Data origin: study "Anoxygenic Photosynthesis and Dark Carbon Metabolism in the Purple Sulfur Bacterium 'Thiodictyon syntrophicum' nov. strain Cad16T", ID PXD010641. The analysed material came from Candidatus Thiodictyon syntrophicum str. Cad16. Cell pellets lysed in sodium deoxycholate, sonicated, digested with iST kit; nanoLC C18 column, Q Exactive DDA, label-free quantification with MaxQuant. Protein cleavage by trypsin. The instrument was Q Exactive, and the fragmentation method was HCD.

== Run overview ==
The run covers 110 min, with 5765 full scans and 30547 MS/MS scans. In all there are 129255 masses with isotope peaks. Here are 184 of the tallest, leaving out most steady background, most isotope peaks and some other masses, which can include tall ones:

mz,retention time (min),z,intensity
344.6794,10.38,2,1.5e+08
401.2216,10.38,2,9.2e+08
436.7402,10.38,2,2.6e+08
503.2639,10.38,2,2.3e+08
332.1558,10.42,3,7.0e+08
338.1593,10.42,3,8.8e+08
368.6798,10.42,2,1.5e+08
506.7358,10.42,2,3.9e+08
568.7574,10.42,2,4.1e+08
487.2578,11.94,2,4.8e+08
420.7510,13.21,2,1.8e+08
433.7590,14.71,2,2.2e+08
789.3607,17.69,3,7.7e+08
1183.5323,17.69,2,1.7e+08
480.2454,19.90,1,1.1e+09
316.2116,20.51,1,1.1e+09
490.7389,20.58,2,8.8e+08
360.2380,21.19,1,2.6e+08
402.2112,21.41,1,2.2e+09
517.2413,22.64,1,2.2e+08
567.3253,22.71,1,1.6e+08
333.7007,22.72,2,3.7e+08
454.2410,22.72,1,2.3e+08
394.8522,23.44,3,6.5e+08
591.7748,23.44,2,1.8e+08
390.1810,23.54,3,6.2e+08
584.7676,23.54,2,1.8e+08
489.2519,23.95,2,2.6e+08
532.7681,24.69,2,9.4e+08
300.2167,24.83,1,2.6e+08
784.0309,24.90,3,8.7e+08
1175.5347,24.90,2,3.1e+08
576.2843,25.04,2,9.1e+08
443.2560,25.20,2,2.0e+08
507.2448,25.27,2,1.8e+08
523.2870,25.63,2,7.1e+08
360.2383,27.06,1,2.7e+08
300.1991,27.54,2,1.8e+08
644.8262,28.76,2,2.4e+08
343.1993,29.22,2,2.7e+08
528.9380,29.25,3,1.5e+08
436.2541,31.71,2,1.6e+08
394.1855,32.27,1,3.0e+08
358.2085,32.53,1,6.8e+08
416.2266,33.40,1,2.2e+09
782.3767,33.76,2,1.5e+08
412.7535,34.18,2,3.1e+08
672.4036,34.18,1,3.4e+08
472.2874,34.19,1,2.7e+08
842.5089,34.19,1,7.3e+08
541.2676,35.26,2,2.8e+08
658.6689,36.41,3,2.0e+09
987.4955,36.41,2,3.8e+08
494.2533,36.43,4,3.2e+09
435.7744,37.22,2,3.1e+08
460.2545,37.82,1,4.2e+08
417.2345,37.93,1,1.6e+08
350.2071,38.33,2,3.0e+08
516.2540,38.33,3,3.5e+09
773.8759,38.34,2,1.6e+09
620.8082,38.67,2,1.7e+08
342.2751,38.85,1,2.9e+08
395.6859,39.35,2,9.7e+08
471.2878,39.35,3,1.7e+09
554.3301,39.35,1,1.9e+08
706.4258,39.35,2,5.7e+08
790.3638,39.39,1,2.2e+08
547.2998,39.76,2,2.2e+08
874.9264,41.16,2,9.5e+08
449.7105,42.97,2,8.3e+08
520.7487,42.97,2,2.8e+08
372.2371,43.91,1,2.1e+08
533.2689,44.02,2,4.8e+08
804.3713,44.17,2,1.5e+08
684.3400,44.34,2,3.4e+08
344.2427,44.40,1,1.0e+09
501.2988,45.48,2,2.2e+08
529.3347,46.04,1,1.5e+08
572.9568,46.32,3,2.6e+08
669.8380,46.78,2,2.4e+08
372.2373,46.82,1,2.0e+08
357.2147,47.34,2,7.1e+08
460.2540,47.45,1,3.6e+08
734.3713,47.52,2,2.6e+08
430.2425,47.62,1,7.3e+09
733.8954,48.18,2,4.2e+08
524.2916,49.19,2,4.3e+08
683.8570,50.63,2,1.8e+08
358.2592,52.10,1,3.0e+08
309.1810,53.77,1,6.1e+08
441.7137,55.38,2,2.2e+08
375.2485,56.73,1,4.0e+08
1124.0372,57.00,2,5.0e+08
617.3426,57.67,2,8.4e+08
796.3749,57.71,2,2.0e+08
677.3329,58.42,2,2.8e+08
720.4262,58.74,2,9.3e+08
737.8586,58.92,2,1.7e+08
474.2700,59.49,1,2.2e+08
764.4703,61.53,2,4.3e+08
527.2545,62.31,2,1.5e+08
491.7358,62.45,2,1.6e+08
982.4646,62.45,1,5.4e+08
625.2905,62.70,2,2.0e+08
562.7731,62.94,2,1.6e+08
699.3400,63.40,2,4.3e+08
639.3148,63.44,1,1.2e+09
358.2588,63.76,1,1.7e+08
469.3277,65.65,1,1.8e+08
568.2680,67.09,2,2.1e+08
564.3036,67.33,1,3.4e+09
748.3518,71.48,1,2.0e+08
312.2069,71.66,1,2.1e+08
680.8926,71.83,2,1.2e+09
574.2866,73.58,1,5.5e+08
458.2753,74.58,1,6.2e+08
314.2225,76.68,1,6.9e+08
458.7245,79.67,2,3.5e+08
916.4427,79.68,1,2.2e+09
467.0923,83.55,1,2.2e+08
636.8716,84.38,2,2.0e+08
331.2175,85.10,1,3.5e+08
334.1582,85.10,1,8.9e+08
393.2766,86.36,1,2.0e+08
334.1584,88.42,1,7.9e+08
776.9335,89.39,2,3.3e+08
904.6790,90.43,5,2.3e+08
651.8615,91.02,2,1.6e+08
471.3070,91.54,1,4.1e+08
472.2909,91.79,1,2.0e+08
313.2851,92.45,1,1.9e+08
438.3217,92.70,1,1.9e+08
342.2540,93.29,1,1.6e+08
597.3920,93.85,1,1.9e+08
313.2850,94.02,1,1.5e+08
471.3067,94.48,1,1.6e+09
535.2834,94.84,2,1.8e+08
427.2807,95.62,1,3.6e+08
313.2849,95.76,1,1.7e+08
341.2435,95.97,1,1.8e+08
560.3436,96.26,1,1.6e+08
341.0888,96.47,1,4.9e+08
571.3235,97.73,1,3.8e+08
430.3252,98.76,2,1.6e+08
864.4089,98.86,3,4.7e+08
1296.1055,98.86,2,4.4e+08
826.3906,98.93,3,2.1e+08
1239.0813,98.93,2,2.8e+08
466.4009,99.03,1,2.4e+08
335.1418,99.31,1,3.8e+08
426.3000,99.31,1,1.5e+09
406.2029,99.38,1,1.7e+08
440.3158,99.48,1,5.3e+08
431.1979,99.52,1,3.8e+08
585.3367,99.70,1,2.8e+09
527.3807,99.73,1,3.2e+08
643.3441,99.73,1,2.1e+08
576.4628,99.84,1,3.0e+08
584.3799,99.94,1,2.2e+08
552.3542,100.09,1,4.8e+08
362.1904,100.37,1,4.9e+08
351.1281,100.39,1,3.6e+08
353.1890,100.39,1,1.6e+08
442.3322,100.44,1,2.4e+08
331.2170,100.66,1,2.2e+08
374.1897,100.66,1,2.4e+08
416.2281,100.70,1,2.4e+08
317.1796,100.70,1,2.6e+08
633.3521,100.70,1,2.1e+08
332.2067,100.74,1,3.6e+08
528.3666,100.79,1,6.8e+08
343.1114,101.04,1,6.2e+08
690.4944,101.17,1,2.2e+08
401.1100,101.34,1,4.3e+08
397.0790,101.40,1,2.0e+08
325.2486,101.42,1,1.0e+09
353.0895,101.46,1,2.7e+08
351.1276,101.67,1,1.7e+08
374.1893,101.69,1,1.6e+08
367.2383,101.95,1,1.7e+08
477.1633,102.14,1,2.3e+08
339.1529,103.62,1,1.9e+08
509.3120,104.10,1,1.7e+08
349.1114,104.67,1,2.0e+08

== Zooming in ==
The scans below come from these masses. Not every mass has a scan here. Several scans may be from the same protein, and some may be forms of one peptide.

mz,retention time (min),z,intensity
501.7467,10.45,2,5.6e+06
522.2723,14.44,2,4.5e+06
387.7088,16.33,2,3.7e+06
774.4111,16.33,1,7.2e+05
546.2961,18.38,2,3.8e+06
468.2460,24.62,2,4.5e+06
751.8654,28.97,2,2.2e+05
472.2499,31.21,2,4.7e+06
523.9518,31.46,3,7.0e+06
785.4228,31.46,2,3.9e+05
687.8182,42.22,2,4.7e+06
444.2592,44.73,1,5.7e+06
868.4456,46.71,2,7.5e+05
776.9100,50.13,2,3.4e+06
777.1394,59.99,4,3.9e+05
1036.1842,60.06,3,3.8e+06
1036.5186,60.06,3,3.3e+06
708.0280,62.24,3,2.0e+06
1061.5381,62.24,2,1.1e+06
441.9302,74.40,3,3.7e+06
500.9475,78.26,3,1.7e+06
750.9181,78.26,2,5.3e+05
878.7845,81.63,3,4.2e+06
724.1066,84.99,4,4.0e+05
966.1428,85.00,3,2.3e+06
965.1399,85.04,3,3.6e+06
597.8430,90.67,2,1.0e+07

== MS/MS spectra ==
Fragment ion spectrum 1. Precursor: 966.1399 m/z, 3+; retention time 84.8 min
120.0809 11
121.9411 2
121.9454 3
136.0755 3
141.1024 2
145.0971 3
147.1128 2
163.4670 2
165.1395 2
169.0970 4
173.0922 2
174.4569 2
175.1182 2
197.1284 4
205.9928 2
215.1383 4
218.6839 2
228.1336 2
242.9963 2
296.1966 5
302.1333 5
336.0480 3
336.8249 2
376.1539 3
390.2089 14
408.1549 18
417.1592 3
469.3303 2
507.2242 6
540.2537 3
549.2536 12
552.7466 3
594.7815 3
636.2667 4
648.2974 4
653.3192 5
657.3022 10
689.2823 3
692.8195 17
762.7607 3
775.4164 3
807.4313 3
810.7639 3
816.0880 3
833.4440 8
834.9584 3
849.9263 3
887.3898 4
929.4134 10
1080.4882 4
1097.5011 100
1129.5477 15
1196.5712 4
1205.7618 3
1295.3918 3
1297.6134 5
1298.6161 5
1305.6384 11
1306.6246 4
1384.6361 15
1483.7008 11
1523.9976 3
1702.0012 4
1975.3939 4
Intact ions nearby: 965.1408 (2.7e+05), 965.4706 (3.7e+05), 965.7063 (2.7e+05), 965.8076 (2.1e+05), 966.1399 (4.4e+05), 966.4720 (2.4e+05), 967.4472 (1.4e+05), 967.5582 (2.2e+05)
Annotation:
- y1 +R, 175.1182
- y3 +SQ, 390.2089
- y7, 929.4134
- y9 +PA, 1097.5011
- y9++, 549.2536
- y10 +V, 1196.5712
- y11 +T, 1297.6134
- b2 +TA, 173.0922
- b3 +E, 302.1333
- b4 +D, 417.1592
- b8, 887.3898
- b12++, 657.3022
- b13 +A, 1384.6361
- b13++, 692.8195
- b14 +V, 1483.7008
- y9-H2O++, 540.2537
- b12-H2O++, 648.2974
- a2, 145.0971
- int. PA-CO, 141.1024
- int. PA, 169.0970
- int. PV, 197.1284
- int. IT, 215.1383
- F immonium, 120.0809
- Y immonium, 136.0755
- y11 isotope, 1298.6161
Interpretation: TAEDYLGHPVTEAVITVPAYFNDSQR picked at isotope +3, probability 99%
Source protein: Chaperone protein DnaK (dnaK, A0A2K8UEL3, Candidatus Thiodictyon)

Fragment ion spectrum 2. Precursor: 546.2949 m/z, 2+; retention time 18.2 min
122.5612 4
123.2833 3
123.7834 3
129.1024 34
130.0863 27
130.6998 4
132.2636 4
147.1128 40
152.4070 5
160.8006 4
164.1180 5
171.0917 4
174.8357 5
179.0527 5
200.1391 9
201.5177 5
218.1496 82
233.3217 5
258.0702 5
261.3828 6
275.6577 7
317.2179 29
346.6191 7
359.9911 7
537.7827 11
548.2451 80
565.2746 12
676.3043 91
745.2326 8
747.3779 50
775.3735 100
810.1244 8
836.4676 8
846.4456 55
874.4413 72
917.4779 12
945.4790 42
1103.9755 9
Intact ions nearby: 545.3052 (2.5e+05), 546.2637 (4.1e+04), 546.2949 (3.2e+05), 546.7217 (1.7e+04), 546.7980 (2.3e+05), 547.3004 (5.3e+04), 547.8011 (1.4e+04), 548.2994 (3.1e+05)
Annotation:
- y1 +K, 147.1128
- y2 +A, 218.1496
- y3 +V, 317.2179
- b4, 548.2451
- b5 +Q, 676.3043
- b6 +V, 775.3735
- b7 +V, 874.4413
- b8 +A, 945.4790
- y1-H2O, 129.1024
- y1-NH3, 130.0863
- y2-H2O, 200.1391
- y8-H2O, 917.4779
- a6, 747.3779
- a7, 846.4456
- p-NH3++, 537.7827
Interpretation: RFEDQVVAK, probability 99%
Source protein: Chaperone protein DnaK (dnaK, A0A2K8UEL3, Candidatus Thiodictyon)

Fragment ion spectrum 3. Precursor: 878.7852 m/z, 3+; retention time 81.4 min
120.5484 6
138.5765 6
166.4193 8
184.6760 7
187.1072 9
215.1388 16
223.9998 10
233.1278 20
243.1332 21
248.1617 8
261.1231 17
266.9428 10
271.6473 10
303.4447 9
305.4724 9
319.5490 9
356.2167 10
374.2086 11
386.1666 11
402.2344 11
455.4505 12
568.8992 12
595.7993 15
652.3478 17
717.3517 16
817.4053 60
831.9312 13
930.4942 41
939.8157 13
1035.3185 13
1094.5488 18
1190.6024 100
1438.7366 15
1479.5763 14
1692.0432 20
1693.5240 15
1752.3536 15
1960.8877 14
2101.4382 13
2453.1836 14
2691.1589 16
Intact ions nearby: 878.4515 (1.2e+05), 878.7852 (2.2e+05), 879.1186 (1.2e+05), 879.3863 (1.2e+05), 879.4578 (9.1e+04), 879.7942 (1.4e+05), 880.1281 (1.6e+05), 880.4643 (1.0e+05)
Annotation:
- y4, 402.2344
- y8, 817.4053
- y9 +I, 930.4942
- y11 +PY, 1190.6024
- y11++, 595.7993
- y12++ +L, 652.3478
- b2 +IE, 243.1332
- b3 +L, 356.2167
- a2, 215.1388
- int. PY-CO, 233.1278
- int. PY, 261.1231
- int. LPY, 374.2086
Interpretation: IELSTSQQTDINLPYITADQTGPK picked at isotope +1, probability 90%
Source protein: Chaperone protein DnaK (dnaK, A0A2K8UEL3, Candidatus Thiodictyon)

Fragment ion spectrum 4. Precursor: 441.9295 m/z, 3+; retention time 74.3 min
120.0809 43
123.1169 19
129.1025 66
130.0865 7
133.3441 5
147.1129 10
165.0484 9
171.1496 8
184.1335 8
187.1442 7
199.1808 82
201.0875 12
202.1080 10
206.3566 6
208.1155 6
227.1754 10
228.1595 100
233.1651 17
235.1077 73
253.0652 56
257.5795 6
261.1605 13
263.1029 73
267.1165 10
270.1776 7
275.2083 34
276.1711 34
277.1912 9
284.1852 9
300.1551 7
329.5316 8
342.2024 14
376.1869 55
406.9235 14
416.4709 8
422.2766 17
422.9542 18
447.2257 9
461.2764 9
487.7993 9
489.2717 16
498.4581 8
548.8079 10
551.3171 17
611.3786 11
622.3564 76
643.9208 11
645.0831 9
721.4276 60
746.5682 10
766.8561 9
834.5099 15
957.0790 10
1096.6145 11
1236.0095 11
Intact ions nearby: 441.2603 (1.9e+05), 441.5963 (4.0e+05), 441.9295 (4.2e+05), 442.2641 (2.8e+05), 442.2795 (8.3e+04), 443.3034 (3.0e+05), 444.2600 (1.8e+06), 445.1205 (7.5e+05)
Annotation:
- y1 +K, 147.1129
- y2 +K, 275.2083
- y3 +F, 422.2766
- y4 +E, 551.3171
- y5 +A, 622.3564
- y6 +V, 721.4276
- y7 +L, 834.5099
- y9 +DF, 1096.6145
- y9++, 548.8079
- b2 +II, 227.1754
- b3 +D, 342.2024
- b4 +F, 489.2717
- y1-H2O, 129.1025
- y1-NH3, 130.0865
- a2, 199.1808
- a4, 461.2764
- int. VAE, 300.1551
- int. IDF, 376.1869
- int. VAEF, 447.2257
- F immonium, 120.0809
Interpretation: IIDFLVAEFKK picked at isotope +1, probability 99%
Source protein: Chaperone protein DnaK (dnaK, A0A2K8UEL3, Candidatus Thiodictyon)

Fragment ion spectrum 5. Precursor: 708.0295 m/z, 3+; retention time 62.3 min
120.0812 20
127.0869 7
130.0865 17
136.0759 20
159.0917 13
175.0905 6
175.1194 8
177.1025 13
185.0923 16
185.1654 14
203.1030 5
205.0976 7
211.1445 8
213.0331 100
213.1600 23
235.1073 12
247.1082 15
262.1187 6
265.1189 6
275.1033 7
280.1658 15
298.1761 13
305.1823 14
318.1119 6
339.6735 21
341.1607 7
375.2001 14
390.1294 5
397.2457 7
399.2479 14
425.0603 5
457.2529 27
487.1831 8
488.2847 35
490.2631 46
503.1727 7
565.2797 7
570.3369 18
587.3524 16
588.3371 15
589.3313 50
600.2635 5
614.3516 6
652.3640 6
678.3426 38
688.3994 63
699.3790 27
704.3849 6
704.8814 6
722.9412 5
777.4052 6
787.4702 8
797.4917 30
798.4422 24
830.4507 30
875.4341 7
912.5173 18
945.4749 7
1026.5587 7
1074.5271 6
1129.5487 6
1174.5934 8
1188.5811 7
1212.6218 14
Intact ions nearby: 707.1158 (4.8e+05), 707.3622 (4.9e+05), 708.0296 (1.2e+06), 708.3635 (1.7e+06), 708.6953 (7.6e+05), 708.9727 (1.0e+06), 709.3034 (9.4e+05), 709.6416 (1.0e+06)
Annotation:
- y3 +SAK, 305.1823
- y5 +GQ, 490.2631
- y6 +V, 589.3313
- y7 +V, 688.3994
- y8 +V, 787.4702
- y12, 1188.5811
- b2 +TT, 203.1030
- y1-NH3, 130.0865
- b2-H2O, 185.0923
- b7-H2O, 652.3640
- int. PSI-H2O, 280.1658
- int. PSI, 298.1761
- int. PSIV, 397.2457
- Y immonium, 136.0759
Interpretation: TTPSIVAYTGDNDVVVGQSAK, probability 90%
Source protein: Chaperone protein DnaK (dnaK, A0A2K8UEL3, Candidatus Thiodictyon)

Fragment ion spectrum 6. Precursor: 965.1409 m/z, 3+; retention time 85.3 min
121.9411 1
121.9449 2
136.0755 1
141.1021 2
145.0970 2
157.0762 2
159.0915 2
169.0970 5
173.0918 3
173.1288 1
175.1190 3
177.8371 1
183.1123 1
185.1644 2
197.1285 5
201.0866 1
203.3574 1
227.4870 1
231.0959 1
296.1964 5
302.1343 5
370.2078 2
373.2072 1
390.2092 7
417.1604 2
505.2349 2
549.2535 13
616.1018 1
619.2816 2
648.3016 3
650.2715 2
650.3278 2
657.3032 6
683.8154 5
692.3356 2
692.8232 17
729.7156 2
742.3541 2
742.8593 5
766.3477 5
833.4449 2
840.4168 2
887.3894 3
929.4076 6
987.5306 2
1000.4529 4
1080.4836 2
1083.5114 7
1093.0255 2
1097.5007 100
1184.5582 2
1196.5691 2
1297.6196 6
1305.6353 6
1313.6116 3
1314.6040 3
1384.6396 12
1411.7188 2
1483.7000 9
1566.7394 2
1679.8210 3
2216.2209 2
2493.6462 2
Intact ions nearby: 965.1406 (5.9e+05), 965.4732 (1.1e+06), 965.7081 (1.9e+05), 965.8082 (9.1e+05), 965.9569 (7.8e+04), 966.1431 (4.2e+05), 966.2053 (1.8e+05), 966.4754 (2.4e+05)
Annotation:
- y1 +R, 175.1190
- y3 +SQ, 390.2092
- y4 +D, 505.2349
- y5 +N, 619.2816
- y6 +F, 766.3477
- y7 +Y, 929.4076
- y8 +A, 1000.4529
- y9 +P, 1097.5007
- y9++, 549.2535
- y10 +V, 1196.5691
- y11 +T, 1297.6196
- b2 +TA, 173.0918
- b3 +E, 302.1343
- b4 +D, 417.1604
- b8, 887.3894
- b10 +PV, 1083.5114
- b11 +T, 1184.5582
- b12 +E, 1313.6116
- b12++, 657.3032
- b13 +A, 1384.6396
- b13++, 692.8232
- b14 +V, 1483.7000
- b14++, 742.3541
- y9-NH3, 1080.4836
- b12-H2O++, 648.3016
- b13-H2O++, 683.8154
- b16-H2O, 1679.8210
- b16-H2O++, 840.4168
- a2, 145.0970
- int. PA-CO, 141.1021
- int. PA, 169.0970
- int. PV, 197.1285
- int. AE, 201.0866
- int. TE, 231.0959
- Y immonium, 136.0755
- b12 isotope, 1314.6040
Interpretation: TAEDYLGHPVTEAVITVPAYFNDSQR, probability 99%
Source protein: Chaperone protein DnaK (dnaK, A0A2K8UEL3, Candidatus Thiodictyon)

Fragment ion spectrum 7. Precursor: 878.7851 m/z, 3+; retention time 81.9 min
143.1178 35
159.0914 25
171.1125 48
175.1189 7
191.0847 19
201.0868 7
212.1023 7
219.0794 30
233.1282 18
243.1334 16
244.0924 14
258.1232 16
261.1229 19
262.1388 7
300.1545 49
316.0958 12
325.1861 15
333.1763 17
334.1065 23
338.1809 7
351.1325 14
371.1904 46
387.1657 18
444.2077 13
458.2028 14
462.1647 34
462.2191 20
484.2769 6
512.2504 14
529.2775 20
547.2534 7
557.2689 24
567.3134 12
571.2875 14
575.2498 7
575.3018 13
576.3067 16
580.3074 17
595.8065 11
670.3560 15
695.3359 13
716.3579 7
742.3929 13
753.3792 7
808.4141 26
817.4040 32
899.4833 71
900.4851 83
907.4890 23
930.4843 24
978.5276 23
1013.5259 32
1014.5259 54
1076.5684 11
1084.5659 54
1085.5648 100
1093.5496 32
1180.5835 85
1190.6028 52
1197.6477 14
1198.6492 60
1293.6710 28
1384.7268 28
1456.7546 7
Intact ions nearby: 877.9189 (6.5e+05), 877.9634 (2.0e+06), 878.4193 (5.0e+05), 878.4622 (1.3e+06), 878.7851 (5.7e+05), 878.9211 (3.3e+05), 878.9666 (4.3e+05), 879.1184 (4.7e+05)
Annotation:
- y7, 716.3579
- y8 +T, 817.4040
- y9 +I, 930.4843
- y10 +Y, 1093.5496
- y11 +P, 1190.6028
- y11++, 595.8065
- b2 +IE, 243.1334
Interpretation: IELSTSQQTDINLPYITADQTGPK picked at isotope +1, probability 90%
Source protein: Chaperone protein DnaK (dnaK, A0A2K8UEL3, Candidatus Thiodictyon)

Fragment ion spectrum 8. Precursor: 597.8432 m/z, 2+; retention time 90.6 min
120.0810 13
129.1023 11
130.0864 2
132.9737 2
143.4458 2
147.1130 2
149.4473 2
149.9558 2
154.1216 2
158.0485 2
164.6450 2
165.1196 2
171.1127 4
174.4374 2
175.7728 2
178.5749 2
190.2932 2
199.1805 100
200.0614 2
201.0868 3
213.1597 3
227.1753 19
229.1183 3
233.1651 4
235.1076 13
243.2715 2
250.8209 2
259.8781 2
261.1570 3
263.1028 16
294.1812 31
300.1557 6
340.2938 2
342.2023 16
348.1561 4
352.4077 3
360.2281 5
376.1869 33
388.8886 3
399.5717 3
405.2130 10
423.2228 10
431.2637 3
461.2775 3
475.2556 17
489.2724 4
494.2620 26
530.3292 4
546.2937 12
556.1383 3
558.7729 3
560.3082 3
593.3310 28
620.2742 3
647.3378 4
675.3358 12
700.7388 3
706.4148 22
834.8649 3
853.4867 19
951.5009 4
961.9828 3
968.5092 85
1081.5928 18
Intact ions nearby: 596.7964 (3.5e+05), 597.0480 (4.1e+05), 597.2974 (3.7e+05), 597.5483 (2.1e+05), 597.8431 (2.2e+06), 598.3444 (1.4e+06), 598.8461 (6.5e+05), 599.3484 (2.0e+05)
Annotation:
- y1 +K, 147.1130
- y2 +F, 294.1812
- y3 +E, 423.2228
- y4 +A, 494.2620
- y5 +V, 593.3310
- y6 +L, 706.4148
- y7 +F, 853.4867
- y8 +D, 968.5092
- y9 +I, 1081.5928
- b2 +II, 227.1753
- b3 +D, 342.2023
- b4 +F, 489.2724
- y1-H2O, 129.1023
- y1-NH3, 130.0864
- y3-H2O, 405.2130
- a2, 199.1805
- a4, 461.2775
- int. VA, 171.1127
- int. AE, 201.0868
- int. LV, 213.1597
- int. ID, 229.1183
- int. DF-CO, 235.1076
- int. DF, 263.1028
- int. VAE, 300.1557
- int. AEF, 348.1561
- int. FLV, 360.2281
- int. IDF, 376.1869
- int. FLVA, 431.2637
- int. DFLV, 475.2556
- F immonium, 120.0810
Interpretation: IIDFLVAEFK, probability 99%
Source protein: Chaperone protein DnaK (dnaK, A0A2K8UEL3, Candidatus Thiodictyon)

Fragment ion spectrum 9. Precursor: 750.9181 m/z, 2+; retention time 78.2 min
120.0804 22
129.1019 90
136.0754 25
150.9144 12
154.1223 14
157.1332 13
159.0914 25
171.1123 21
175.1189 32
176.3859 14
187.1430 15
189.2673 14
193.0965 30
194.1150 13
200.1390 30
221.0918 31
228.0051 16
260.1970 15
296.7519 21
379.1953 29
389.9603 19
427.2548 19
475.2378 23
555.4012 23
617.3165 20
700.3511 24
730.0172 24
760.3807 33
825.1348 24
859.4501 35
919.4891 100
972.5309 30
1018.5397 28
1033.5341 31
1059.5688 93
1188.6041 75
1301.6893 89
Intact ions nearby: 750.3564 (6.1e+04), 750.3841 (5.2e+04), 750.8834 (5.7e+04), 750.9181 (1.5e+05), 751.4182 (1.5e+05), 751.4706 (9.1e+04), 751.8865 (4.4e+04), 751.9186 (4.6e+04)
Annotation:
- y1 +R, 175.1189
- y6, 760.3807
- y7 +V, 859.4501
- y8 +L, 972.5309
- y9 +S, 1059.5688
- y10 +E, 1188.6041
- y11 +L, 1301.6893
- b2 +AK, 200.1390
Interpretation: AKLESLVEELVDR, probability 99%
Source protein: Chaperone protein DnaK (dnaK, A0A2K8UEL3, Candidatus Thiodictyon)

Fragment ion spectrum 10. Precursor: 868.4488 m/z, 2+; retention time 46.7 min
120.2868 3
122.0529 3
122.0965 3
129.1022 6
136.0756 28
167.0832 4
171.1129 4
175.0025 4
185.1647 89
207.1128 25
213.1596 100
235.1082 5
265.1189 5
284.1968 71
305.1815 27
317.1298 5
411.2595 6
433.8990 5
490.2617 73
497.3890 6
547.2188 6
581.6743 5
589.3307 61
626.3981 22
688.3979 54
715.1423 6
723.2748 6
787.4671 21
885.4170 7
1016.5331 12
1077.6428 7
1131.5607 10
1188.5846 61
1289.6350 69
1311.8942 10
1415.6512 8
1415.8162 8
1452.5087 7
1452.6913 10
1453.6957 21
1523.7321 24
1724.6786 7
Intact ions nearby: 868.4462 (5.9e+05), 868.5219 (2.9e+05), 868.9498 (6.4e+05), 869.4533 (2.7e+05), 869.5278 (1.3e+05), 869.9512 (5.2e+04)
Against scan 5, this peptide measures about 386.18 Da lighter. The peaks in common include that scan's y3, y5, y6, y7, y8 and y12.
Annotation:
- y3 +SAK, 305.1815
- y5 +GQ, 490.2617
- y6 +V, 589.3307
- y7 +V, 688.3979
- y8 +V, 787.4671
- y10 +ND, 1016.5331
- y11 +D, 1131.5607
- y12 +G, 1188.5846
- y13 +T, 1289.6350
- y14 +Y, 1452.6913
- y15 +A, 1523.7321
- b2 +IV, 213.1596
- b3 +A, 284.1968
- y1-H2O, 129.1022
- a2, 185.1647
- int. VA, 171.1129
- int. AY-CO, 207.1128
- int. AY, 235.1082
- int. YT, 265.1189
- Y immonium, 136.0756
Interpretation: IVAYTGDNDVVVGQSAK, probability 99%
Source protein: Chaperone protein DnaK (dnaK, A0A2K8UEL3, Candidatus Thiodictyon)

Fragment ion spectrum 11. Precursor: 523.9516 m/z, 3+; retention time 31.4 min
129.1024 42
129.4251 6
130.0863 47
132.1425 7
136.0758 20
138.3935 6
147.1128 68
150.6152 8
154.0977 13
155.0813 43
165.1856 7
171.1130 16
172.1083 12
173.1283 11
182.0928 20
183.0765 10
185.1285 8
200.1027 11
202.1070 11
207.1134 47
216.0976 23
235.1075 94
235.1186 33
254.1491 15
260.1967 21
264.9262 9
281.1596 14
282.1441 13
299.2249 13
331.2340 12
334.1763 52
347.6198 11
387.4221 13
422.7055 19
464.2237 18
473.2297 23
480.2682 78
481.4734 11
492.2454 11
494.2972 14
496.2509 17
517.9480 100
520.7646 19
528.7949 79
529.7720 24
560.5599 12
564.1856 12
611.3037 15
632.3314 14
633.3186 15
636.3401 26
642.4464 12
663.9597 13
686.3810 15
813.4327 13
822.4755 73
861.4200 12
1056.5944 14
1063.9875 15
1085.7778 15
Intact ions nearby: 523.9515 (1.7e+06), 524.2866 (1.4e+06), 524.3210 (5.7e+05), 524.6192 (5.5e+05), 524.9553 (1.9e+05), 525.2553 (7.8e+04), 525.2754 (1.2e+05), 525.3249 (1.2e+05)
Annotation:
- y1 +K, 147.1128
- y2 +I, 260.1967
- y3 +A, 331.2340
- y4 +Y, 494.2972
- y7 +NTL, 822.4755
- y8++ +H, 480.2682
- y9++ +P, 528.7949
- y11++ +TN, 636.3401
- b2 +QA, 200.1027
- y1-H2O, 129.1024
- y1-NH3, 130.0863
- b2-H2O, 182.0928
- b2-NH3, 183.0765
- b3-H2O, 281.1596
- b3-NH3, 282.1441
- b5-H2O, 496.2509
- b8-H2O++, 422.7055
- b9-H2O++, 473.2297
- b10-H2O++, 529.7720
- a2, 172.1083
- p-H2O+++, 517.9480
- int. AV, 171.1130
- int. AI, 185.1285
- int. YA-CO, 207.1134
- int. TN, 216.0976
- int. YA, 235.1075
- int. PH, 235.1186
- int. NTLY, 492.2454
- Y immonium, 136.0758
Interpretation: QAVTNPHNTLYAIK, probability 99%
Source protein: Chaperone protein DnaK (dnaK, A0A2K8UEL3, Candidatus Thiodictyon)

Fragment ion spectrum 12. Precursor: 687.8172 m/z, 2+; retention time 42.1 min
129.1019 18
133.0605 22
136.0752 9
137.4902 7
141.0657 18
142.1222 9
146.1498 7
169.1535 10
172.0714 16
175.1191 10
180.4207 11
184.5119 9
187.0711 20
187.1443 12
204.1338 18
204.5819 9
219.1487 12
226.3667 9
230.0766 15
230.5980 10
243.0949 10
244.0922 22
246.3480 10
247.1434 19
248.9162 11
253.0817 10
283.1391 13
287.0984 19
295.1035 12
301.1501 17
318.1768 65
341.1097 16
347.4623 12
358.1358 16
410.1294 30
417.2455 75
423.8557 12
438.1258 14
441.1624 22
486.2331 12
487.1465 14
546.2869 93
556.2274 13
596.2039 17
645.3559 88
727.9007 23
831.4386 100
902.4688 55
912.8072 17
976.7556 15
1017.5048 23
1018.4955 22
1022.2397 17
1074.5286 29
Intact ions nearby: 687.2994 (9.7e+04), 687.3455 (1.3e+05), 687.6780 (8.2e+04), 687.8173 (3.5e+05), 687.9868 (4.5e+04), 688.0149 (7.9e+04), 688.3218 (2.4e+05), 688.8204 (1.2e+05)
Annotation:
- y2 +GK, 204.1338
- y3 +N, 318.1768
- y4 +V, 417.2455
- y5 +E, 546.2869
- y6 +V, 645.3559
- y7 +W, 831.4386
- y8 +A, 902.4688
- y9 +D, 1017.5048
- y10 +G, 1074.5286
- b2 +AD, 187.0711
- b4 +NG, 358.1358
- y1-H2O, 129.1019
- y3-NH3, 301.1501
- b4-NH3, 341.1097
- int. NG, 172.0714
- int. DN, 230.0766
- int. GDA, 244.0922
- int. DNG, 287.0984
- int. AWVE, 486.2331
Interpretation: ADNGDAWVEVNGK, probability 99%
Source protein: Chaperone protein DnaK (dnaK, A0A2K8UEL3, Candidatus Thiodictyon)

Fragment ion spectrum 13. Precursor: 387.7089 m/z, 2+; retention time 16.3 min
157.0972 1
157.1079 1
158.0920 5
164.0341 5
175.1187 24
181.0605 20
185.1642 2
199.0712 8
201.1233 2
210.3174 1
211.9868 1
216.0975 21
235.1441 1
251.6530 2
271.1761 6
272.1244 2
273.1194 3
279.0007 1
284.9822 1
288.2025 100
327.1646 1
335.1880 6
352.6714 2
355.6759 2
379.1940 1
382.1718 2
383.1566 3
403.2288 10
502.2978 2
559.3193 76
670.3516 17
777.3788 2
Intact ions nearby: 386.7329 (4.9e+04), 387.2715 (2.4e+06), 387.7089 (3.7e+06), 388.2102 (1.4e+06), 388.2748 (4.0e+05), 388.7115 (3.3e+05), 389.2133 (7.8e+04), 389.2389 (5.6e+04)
Annotation:
- y1 +R, 175.1187
- y2 +L, 288.2025
- y3 +D, 403.2288
- y4 +V, 502.2978
- y4++, 251.6530
- y5 +G, 559.3193
- b2 +SQ, 216.0975
- b3 +G, 273.1194
- y1-H2O, 157.1079
- y1-NH3, 158.0920
- y2-NH3, 271.1761
- y6-NH3, 670.3516
- y6-H2O++, 335.1880
- b2-NH3, 199.0712
- p-NH3++, 379.1940
- int. GV, 157.0972
- int. GVD, 272.1244
Interpretation: SQGVDLR, probability 99%
Source protein: Chaperone protein DnaK (dnaK, A0A2K8UEL3, Candidatus Thiodictyon)

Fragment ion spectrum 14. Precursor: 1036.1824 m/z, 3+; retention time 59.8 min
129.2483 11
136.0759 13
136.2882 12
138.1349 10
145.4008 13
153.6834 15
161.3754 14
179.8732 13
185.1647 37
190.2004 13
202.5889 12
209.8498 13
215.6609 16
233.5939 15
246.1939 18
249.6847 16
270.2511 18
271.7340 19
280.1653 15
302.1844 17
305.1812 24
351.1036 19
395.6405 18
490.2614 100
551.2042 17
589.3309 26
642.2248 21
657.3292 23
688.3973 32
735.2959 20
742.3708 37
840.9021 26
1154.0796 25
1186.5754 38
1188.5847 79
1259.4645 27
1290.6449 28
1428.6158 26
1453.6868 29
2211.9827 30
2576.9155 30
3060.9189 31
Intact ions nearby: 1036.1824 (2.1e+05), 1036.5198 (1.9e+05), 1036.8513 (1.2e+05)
Annotation:
- y3 +SAK, 305.1812
- y5 +GQ, 490.2614
- y6 +V, 589.3309
- y7 +V, 688.3973
- y12, 1188.5847
- b11, 1186.5754
- b14++ +PSI, 742.3708
- a2, 185.1647
- Y immonium, 136.0759
Interpretation: VIENAEGDRTTPSIVAYTGDNDVVVGQSAK picked at isotope +1, probability 55%; or other, probability 45%
Source protein: Chaperone protein DnaK (dnaK, A0A2K8UEL3, Candidatus Thiodictyon), if the peptide is right

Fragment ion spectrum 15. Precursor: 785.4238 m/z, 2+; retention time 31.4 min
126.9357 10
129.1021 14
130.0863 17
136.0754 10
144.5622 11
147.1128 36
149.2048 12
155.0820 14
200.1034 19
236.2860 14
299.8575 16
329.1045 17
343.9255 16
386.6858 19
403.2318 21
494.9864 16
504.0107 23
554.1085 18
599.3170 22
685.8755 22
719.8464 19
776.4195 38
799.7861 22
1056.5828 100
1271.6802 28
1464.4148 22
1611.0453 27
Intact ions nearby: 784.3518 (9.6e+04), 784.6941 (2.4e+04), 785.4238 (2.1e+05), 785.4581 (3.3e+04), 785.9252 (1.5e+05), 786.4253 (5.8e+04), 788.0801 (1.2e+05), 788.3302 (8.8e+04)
Annotation:
- y1 +K, 147.1128
- y9, 1056.5828
- y11 +TN, 1271.6802
- y12++ +V, 685.8755
- b2 +QA, 200.1034
- y1-H2O, 129.1021
- y1-NH3, 130.0863
- p-H2O++, 776.4195
- Y immonium, 136.0754
Interpretation: QAVTNPHNTLYAIK, probability 90%
Source protein: Chaperone protein DnaK (dnaK, A0A2K8UEL3, Candidatus Thiodictyon)

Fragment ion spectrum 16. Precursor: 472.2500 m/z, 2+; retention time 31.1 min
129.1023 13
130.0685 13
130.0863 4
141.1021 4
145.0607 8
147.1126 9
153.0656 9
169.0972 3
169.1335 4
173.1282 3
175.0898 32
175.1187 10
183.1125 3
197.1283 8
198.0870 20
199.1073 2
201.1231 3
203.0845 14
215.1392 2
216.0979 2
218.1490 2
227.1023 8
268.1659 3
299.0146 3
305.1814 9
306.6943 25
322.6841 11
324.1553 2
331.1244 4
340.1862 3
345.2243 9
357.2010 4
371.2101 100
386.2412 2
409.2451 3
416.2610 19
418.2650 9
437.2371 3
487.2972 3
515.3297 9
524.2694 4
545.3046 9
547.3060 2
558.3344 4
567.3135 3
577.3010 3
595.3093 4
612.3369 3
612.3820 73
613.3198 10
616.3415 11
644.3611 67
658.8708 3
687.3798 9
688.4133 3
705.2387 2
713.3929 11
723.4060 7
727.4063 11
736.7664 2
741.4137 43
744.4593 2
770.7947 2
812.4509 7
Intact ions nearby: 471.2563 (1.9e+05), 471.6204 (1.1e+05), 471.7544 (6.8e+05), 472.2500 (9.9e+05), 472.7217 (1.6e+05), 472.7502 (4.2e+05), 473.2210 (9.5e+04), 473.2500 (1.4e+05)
Annotation:
- y1 +K, 147.1126
- y2 +A, 218.1490
- y3 +S, 305.1814
- y4 +I, 418.2650
- y5 +E, 547.3060
- y6 +P, 644.3611
- y6++, 322.6841
- y7 +P, 741.4137
- y7++, 371.2101
- y8 +A, 812.4509
- b2 +MA, 203.0845
- y1-H2O, 129.1023
- y1-NH3, 130.0863
- y2-NH3, 201.1231
- y7-H2O, 723.4060
- a2, 175.0898
- int. AP-CO, 141.1021
- int. AP, 169.0972
- int. PE-CO, 199.1073
- int. PE, 227.1023
- int. PPE, 324.1553
- int. PEI, 340.1862
- int. PPEI, 437.2371
- int. PPEIS, 524.2694
- int. PPEISA, 595.3093
Interpretation: MAPPEISAK, probability 99%
Source protein: Chaperone protein DnaK (dnaK, A0A2K8UEL3, Candidatus Thiodictyon)

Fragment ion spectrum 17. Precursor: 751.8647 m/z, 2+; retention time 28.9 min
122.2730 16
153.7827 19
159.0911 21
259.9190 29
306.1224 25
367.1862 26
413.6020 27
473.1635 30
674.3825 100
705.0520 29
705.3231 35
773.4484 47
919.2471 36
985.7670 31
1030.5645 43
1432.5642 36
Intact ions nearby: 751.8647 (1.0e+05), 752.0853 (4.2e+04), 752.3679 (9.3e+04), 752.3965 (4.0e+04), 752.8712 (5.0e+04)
Against scan 12, the neutral mass is about 128.10 Da heavier. Moved by the same mass: that scan's y5 to 674.3825 (y6 here), y6 to 773.4484 (y7 here), y8 to 1030.5645 (y9 here).
Annotation:
- y6, 674.3825
- y7 +V, 773.4484
- y9 +AW, 1030.5645
- b5, 473.1635
- W immonium, 159.0911
Interpretation: ADNGDAWVEVNGKK, probability 60%; or other, probability 40%
Source protein: Chaperone protein DnaK (dnaK, A0A2K8UEL3, Candidatus Thiodictyon), if the peptide is right

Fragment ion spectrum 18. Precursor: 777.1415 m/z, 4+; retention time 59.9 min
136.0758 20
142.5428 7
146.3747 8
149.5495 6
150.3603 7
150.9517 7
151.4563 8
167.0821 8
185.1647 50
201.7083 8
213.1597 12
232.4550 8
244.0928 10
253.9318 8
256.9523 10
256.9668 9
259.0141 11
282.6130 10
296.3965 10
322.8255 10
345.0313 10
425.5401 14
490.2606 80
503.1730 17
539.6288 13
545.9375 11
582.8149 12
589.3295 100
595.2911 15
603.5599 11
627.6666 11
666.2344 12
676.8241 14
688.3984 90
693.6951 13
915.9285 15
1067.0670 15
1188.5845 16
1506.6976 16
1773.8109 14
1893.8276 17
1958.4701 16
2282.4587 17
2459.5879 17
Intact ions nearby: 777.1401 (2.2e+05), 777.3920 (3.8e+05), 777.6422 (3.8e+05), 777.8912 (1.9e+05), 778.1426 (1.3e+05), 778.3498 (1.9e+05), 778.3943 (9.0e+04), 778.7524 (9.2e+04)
Against scan 5, the neutral mass is about 983.47 Da heavier. The peaks in common include scan 5's y5, y6, y7 and y12.
Annotation:
- y5, 490.2606
- y6 +V, 589.3295
- y7 +V, 688.3984
- y12, 1188.5845
- b2 +VI, 213.1597
- y15-NH3, 1506.6976
- b13-H2O++, 676.8241
- a2, 185.1647
- int. EN, 244.0928
- Y immonium, 136.0758
Interpretation: VIENAEGDRTTPSIVAYTGDNDVVVGQSAK, probability 60%; or other, probability 40%
Source protein: Chaperone protein DnaK (dnaK, A0A2K8UEL3, Candidatus Thiodictyon), if the peptide is right

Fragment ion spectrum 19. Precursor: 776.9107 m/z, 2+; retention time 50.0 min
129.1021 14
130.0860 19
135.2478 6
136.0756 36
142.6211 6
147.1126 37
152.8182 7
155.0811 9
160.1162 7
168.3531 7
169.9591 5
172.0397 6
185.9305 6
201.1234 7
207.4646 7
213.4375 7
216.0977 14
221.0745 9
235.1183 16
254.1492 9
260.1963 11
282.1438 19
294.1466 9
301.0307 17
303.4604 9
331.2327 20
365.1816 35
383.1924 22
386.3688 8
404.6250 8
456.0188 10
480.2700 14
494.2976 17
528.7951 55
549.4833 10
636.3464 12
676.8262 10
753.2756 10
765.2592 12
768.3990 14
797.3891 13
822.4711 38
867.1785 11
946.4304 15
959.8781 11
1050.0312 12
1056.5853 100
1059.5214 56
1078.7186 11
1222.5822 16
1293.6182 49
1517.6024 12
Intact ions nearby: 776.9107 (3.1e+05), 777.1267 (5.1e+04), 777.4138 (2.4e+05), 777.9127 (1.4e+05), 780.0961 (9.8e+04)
Against scan 11, the neutral mass is about 17.03 Da lighter. Shared peaks include scan 11's y1, y2, y3, y4, y7, y8++, y9++ and y11++.
Annotation:
- y1 +K, 147.1126
- y2 +I, 260.1963
- y3 +A, 331.2327
- y4 +Y, 494.2976
- y7 +NTL, 822.4711
- y8++ +H, 480.2700
- y9 +P, 1056.5853
- y9++, 528.7951
- y11++ +TN, 636.3464
- b3 +(-17.03)-QAV, 282.1438
- b4 +T, 383.1924
- b9, 946.4304
- b10 +L, 1059.5214
- b11 +Y, 1222.5822
- b12 +A, 1293.6182
- y1-H2O, 129.1021
- y1-NH3, 130.0860
- b4-H2O, 365.1816
- a2, 155.0811
- a3, 254.1492
- p-NH3++, 768.3990
- int. VT, 201.1234
- int. TN, 216.0977
- int. PH, 235.1183
- Y immonium, 136.0756
Interpretation: (-17.03)-QAVTNPHNTLYAIK, probability 99%
Source protein: Chaperone protein DnaK (dnaK, A0A2K8UEL3, Candidatus Thiodictyon)

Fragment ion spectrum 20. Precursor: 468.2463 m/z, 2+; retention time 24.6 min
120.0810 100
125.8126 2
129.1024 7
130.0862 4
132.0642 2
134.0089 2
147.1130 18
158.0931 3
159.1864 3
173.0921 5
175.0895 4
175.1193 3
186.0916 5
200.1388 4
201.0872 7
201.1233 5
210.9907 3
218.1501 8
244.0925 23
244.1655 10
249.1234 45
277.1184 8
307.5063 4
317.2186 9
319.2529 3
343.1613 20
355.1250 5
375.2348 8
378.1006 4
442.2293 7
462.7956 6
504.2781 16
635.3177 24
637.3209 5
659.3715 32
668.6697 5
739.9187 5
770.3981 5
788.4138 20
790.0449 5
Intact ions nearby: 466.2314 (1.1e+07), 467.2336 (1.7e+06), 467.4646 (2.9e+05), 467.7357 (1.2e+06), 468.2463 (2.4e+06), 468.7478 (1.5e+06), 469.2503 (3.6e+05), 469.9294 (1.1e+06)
Compared with scan 2, the neutral mass is about 156.10 Da lighter. Recurring here: that scan's y1, y2 and y3.
Annotation:
- y1 +K, 147.1130
- y2 +A, 218.1501
- y3 +V, 317.2186
- y6 +DQV, 659.3715
- y7 +E, 788.4138
- b2 +FE, 277.1184
- y1-H2O, 129.1024
- y1-NH3, 130.0862
- y2-H2O, 200.1388
- y2-NH3, 201.1233
- y7-H2O, 770.3981
- a2, 249.1234
- int. DQ, 244.0925
- int. DQV, 343.1613
- int. DQVV, 442.2293
- F immonium, 120.0810
Interpretation: FEDQVVAK, probability 90%
Source protein: Chaperone protein DnaK (dnaK, A0A2K8UEL3, Candidatus Thiodictyon)

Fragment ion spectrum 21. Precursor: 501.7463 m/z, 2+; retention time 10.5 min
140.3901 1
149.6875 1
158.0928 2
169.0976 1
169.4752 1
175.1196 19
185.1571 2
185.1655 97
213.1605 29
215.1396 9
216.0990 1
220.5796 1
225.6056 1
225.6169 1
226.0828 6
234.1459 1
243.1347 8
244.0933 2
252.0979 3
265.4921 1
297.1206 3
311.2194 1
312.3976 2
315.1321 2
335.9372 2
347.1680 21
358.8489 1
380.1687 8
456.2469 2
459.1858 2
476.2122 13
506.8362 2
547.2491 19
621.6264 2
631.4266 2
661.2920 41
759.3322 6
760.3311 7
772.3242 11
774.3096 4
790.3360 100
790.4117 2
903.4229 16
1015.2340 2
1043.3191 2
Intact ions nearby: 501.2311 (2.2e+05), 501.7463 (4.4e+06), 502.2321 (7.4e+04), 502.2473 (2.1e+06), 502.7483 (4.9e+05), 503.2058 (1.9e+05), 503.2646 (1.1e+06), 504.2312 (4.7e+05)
Annotation:
- y1 +R, 175.1196
- y3 +GD, 347.1680
- y4 +E, 476.2122
- y5 +A, 547.2491
- y6 +N, 661.2920
- y7 +E, 790.3360
- y8 +I, 903.4229
- b2 +VI, 213.1605
- b4 +EN, 456.2469
- y1-NH3, 158.0928
- y4-NH3, 459.1858
- y7-H2O, 772.3242
- a2, 185.1655
- int. IE-CO, 215.1396
- int. EN-CO, 216.0990
- int. EN-H2O, 226.0828
- int. IE, 243.1347
- int. EN, 244.0933
- int. ENA-H2O, 297.1206
- int. ENA, 315.1321
Interpretation: VIENAEGDR, probability 99%
Source protein: Chaperone protein DnaK (dnaK, A0A2K8UEL3, Candidatus Thiodictyon)

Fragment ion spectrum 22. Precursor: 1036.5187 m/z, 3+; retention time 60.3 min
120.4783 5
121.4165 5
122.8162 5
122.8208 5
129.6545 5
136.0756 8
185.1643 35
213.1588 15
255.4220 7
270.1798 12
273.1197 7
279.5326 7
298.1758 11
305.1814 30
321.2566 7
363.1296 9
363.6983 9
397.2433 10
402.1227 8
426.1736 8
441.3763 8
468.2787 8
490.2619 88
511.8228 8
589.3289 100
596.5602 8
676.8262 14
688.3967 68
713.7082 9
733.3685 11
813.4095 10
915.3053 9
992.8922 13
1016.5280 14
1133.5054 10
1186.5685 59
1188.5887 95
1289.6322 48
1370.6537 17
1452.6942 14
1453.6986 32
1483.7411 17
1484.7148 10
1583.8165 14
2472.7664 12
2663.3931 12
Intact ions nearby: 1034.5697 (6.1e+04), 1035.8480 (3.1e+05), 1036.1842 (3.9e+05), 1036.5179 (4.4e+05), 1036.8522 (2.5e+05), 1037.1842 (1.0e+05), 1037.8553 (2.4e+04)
Annotation:
- y3 +SAK, 305.1814
- y5 +GQ, 490.2619
- y6 +V, 589.3289
- y7 +V, 688.3967
- y10 +NDV, 1016.5280
- y12 +GD, 1188.5887
- y13 +T, 1289.6322
- y14 +Y, 1452.6942
- b2 +VI, 213.1588
- b11, 1186.5685
- b13 +PS, 1370.6537
- b14 +I, 1483.7411
- b13-H2O++, 676.8262
- b14-H2O++, 733.3685
- a2, 185.1643
- int. GQS, 273.1197
- int. PSI, 298.1758
- int. PSIV, 397.2433
- int. GDND, 402.1227
- int. PSIVA, 468.2787
- Y immonium, 136.0756
- y14 isotope, 1453.6986
Interpretation: VIENAEGDRTTPSIVAYTGDNDVVVGQSAK picked at isotope +2, probability 90%
Source protein: Chaperone protein DnaK (dnaK, A0A2K8UEL3, Candidatus Thiodictyon)

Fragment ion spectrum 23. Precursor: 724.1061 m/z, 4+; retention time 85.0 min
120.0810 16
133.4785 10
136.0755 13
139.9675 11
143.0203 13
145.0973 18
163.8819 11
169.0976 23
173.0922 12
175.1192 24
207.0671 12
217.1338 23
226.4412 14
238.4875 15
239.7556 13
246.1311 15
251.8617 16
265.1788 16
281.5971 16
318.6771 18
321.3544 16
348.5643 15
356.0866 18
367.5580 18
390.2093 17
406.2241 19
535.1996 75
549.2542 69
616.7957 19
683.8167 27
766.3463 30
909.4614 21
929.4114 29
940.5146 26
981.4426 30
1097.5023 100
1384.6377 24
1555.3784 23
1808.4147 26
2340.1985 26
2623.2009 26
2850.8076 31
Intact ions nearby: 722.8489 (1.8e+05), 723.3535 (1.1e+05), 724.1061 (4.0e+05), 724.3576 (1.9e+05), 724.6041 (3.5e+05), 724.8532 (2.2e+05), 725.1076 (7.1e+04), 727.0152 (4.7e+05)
Same neutral mass as scan 6, at another charge and at about the same time. The peaks in common include that scan's b2, b13, y1, y3, y6, y7, y9 and y9++.
Annotation:
- y1 +R, 175.1192
- y3 +SQ, 390.2093
- y6 +FND, 766.3463
- y7 +Y, 929.4114
- y9 +PA, 1097.5023
- y9++, 549.2542
- b2 +TA, 173.0922
- b13, 1384.6377
- b13-H2O++, 683.8167
- a2, 145.0973
- F immonium, 120.0810
- Y immonium, 136.0755
Interpretation: TAEDYLGHPVTEAVITVPAYFNDSQR, probability 90%
Source protein: Chaperone protein DnaK (dnaK, A0A2K8UEL3, Candidatus Thiodictyon)

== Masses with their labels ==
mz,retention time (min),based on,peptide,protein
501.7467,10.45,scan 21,VIENAEGDR,dnaK
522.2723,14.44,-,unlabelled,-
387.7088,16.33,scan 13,SQGVDLR,dnaK
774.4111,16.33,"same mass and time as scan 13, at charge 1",SQGVDLR,dnaK
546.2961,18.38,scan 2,RFEDQVVAK,dnaK
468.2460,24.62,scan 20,FEDQVVAK,dnaK
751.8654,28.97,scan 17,ADNGDAWVEVNGKK (uncertain),"dnaK, if the peptide is right"
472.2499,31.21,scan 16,MAPPEISAK,dnaK
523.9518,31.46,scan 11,QAVTNPHNTLYAIK,dnaK
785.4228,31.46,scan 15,QAVTNPHNTLYAIK,dnaK
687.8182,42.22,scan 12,ADNGDAWVEVNGK,dnaK
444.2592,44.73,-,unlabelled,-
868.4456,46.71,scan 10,IVAYTGDNDVVVGQSAK,dnaK
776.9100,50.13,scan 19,(-17.03)-QAVTNPHNTLYAIK,dnaK
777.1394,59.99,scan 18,VIENAEGDRTTPSIVAYTGDNDVVVGQSAK (uncertain),"dnaK, if the peptide is right"
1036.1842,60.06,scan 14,VIENAEGDRTTPSIVAYTGDNDVVVGQSAK picked at isotope +1 (uncertain),"dnaK, if the peptide is right"
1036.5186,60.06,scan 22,VIENAEGDRTTPSIVAYTGDNDVVVGQSAK picked at isotope +2,dnaK
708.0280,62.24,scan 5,TTPSIVAYTGDNDVVVGQSAK,dnaK
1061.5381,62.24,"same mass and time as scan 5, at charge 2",TTPSIVAYTGDNDVVVGQSAK,dnaK
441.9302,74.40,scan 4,IIDFLVAEFKK picked at isotope +1,dnaK
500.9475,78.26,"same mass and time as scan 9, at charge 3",AKLESLVEELVDR,dnaK
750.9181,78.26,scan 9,AKLESLVEELVDR,dnaK
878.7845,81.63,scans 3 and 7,IELSTSQQTDINLPYITADQTGPK picked at isotope +1,dnaK
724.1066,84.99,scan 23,TAEDYLGHPVTEAVITVPAYFNDSQR,dnaK
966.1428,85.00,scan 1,TAEDYLGHPVTEAVITVPAYFNDSQR picked at isotope +3,dnaK
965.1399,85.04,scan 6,TAEDYLGHPVTEAVITVPAYFNDSQR,dnaK
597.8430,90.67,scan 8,IIDFLVAEFK,dnaK

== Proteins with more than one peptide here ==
- Scans 1, 2, 3, 4, 5, 6, 7, 8, 9, 10, 11, 12, 13, 15, 16, 19, 20, 21, 22 and 23: 15 peptides of Chaperone protein DnaK (dnaK, A0A2K8UEL3, Candidatus Thiodictyon). These scans cover residues 26-55, 57-70, 76-84, 96-108, 110-118, 126-151, 236-253, 271-294 and 303-315 of its 649 residues. Scans 14, 17 and 18 may belong here too.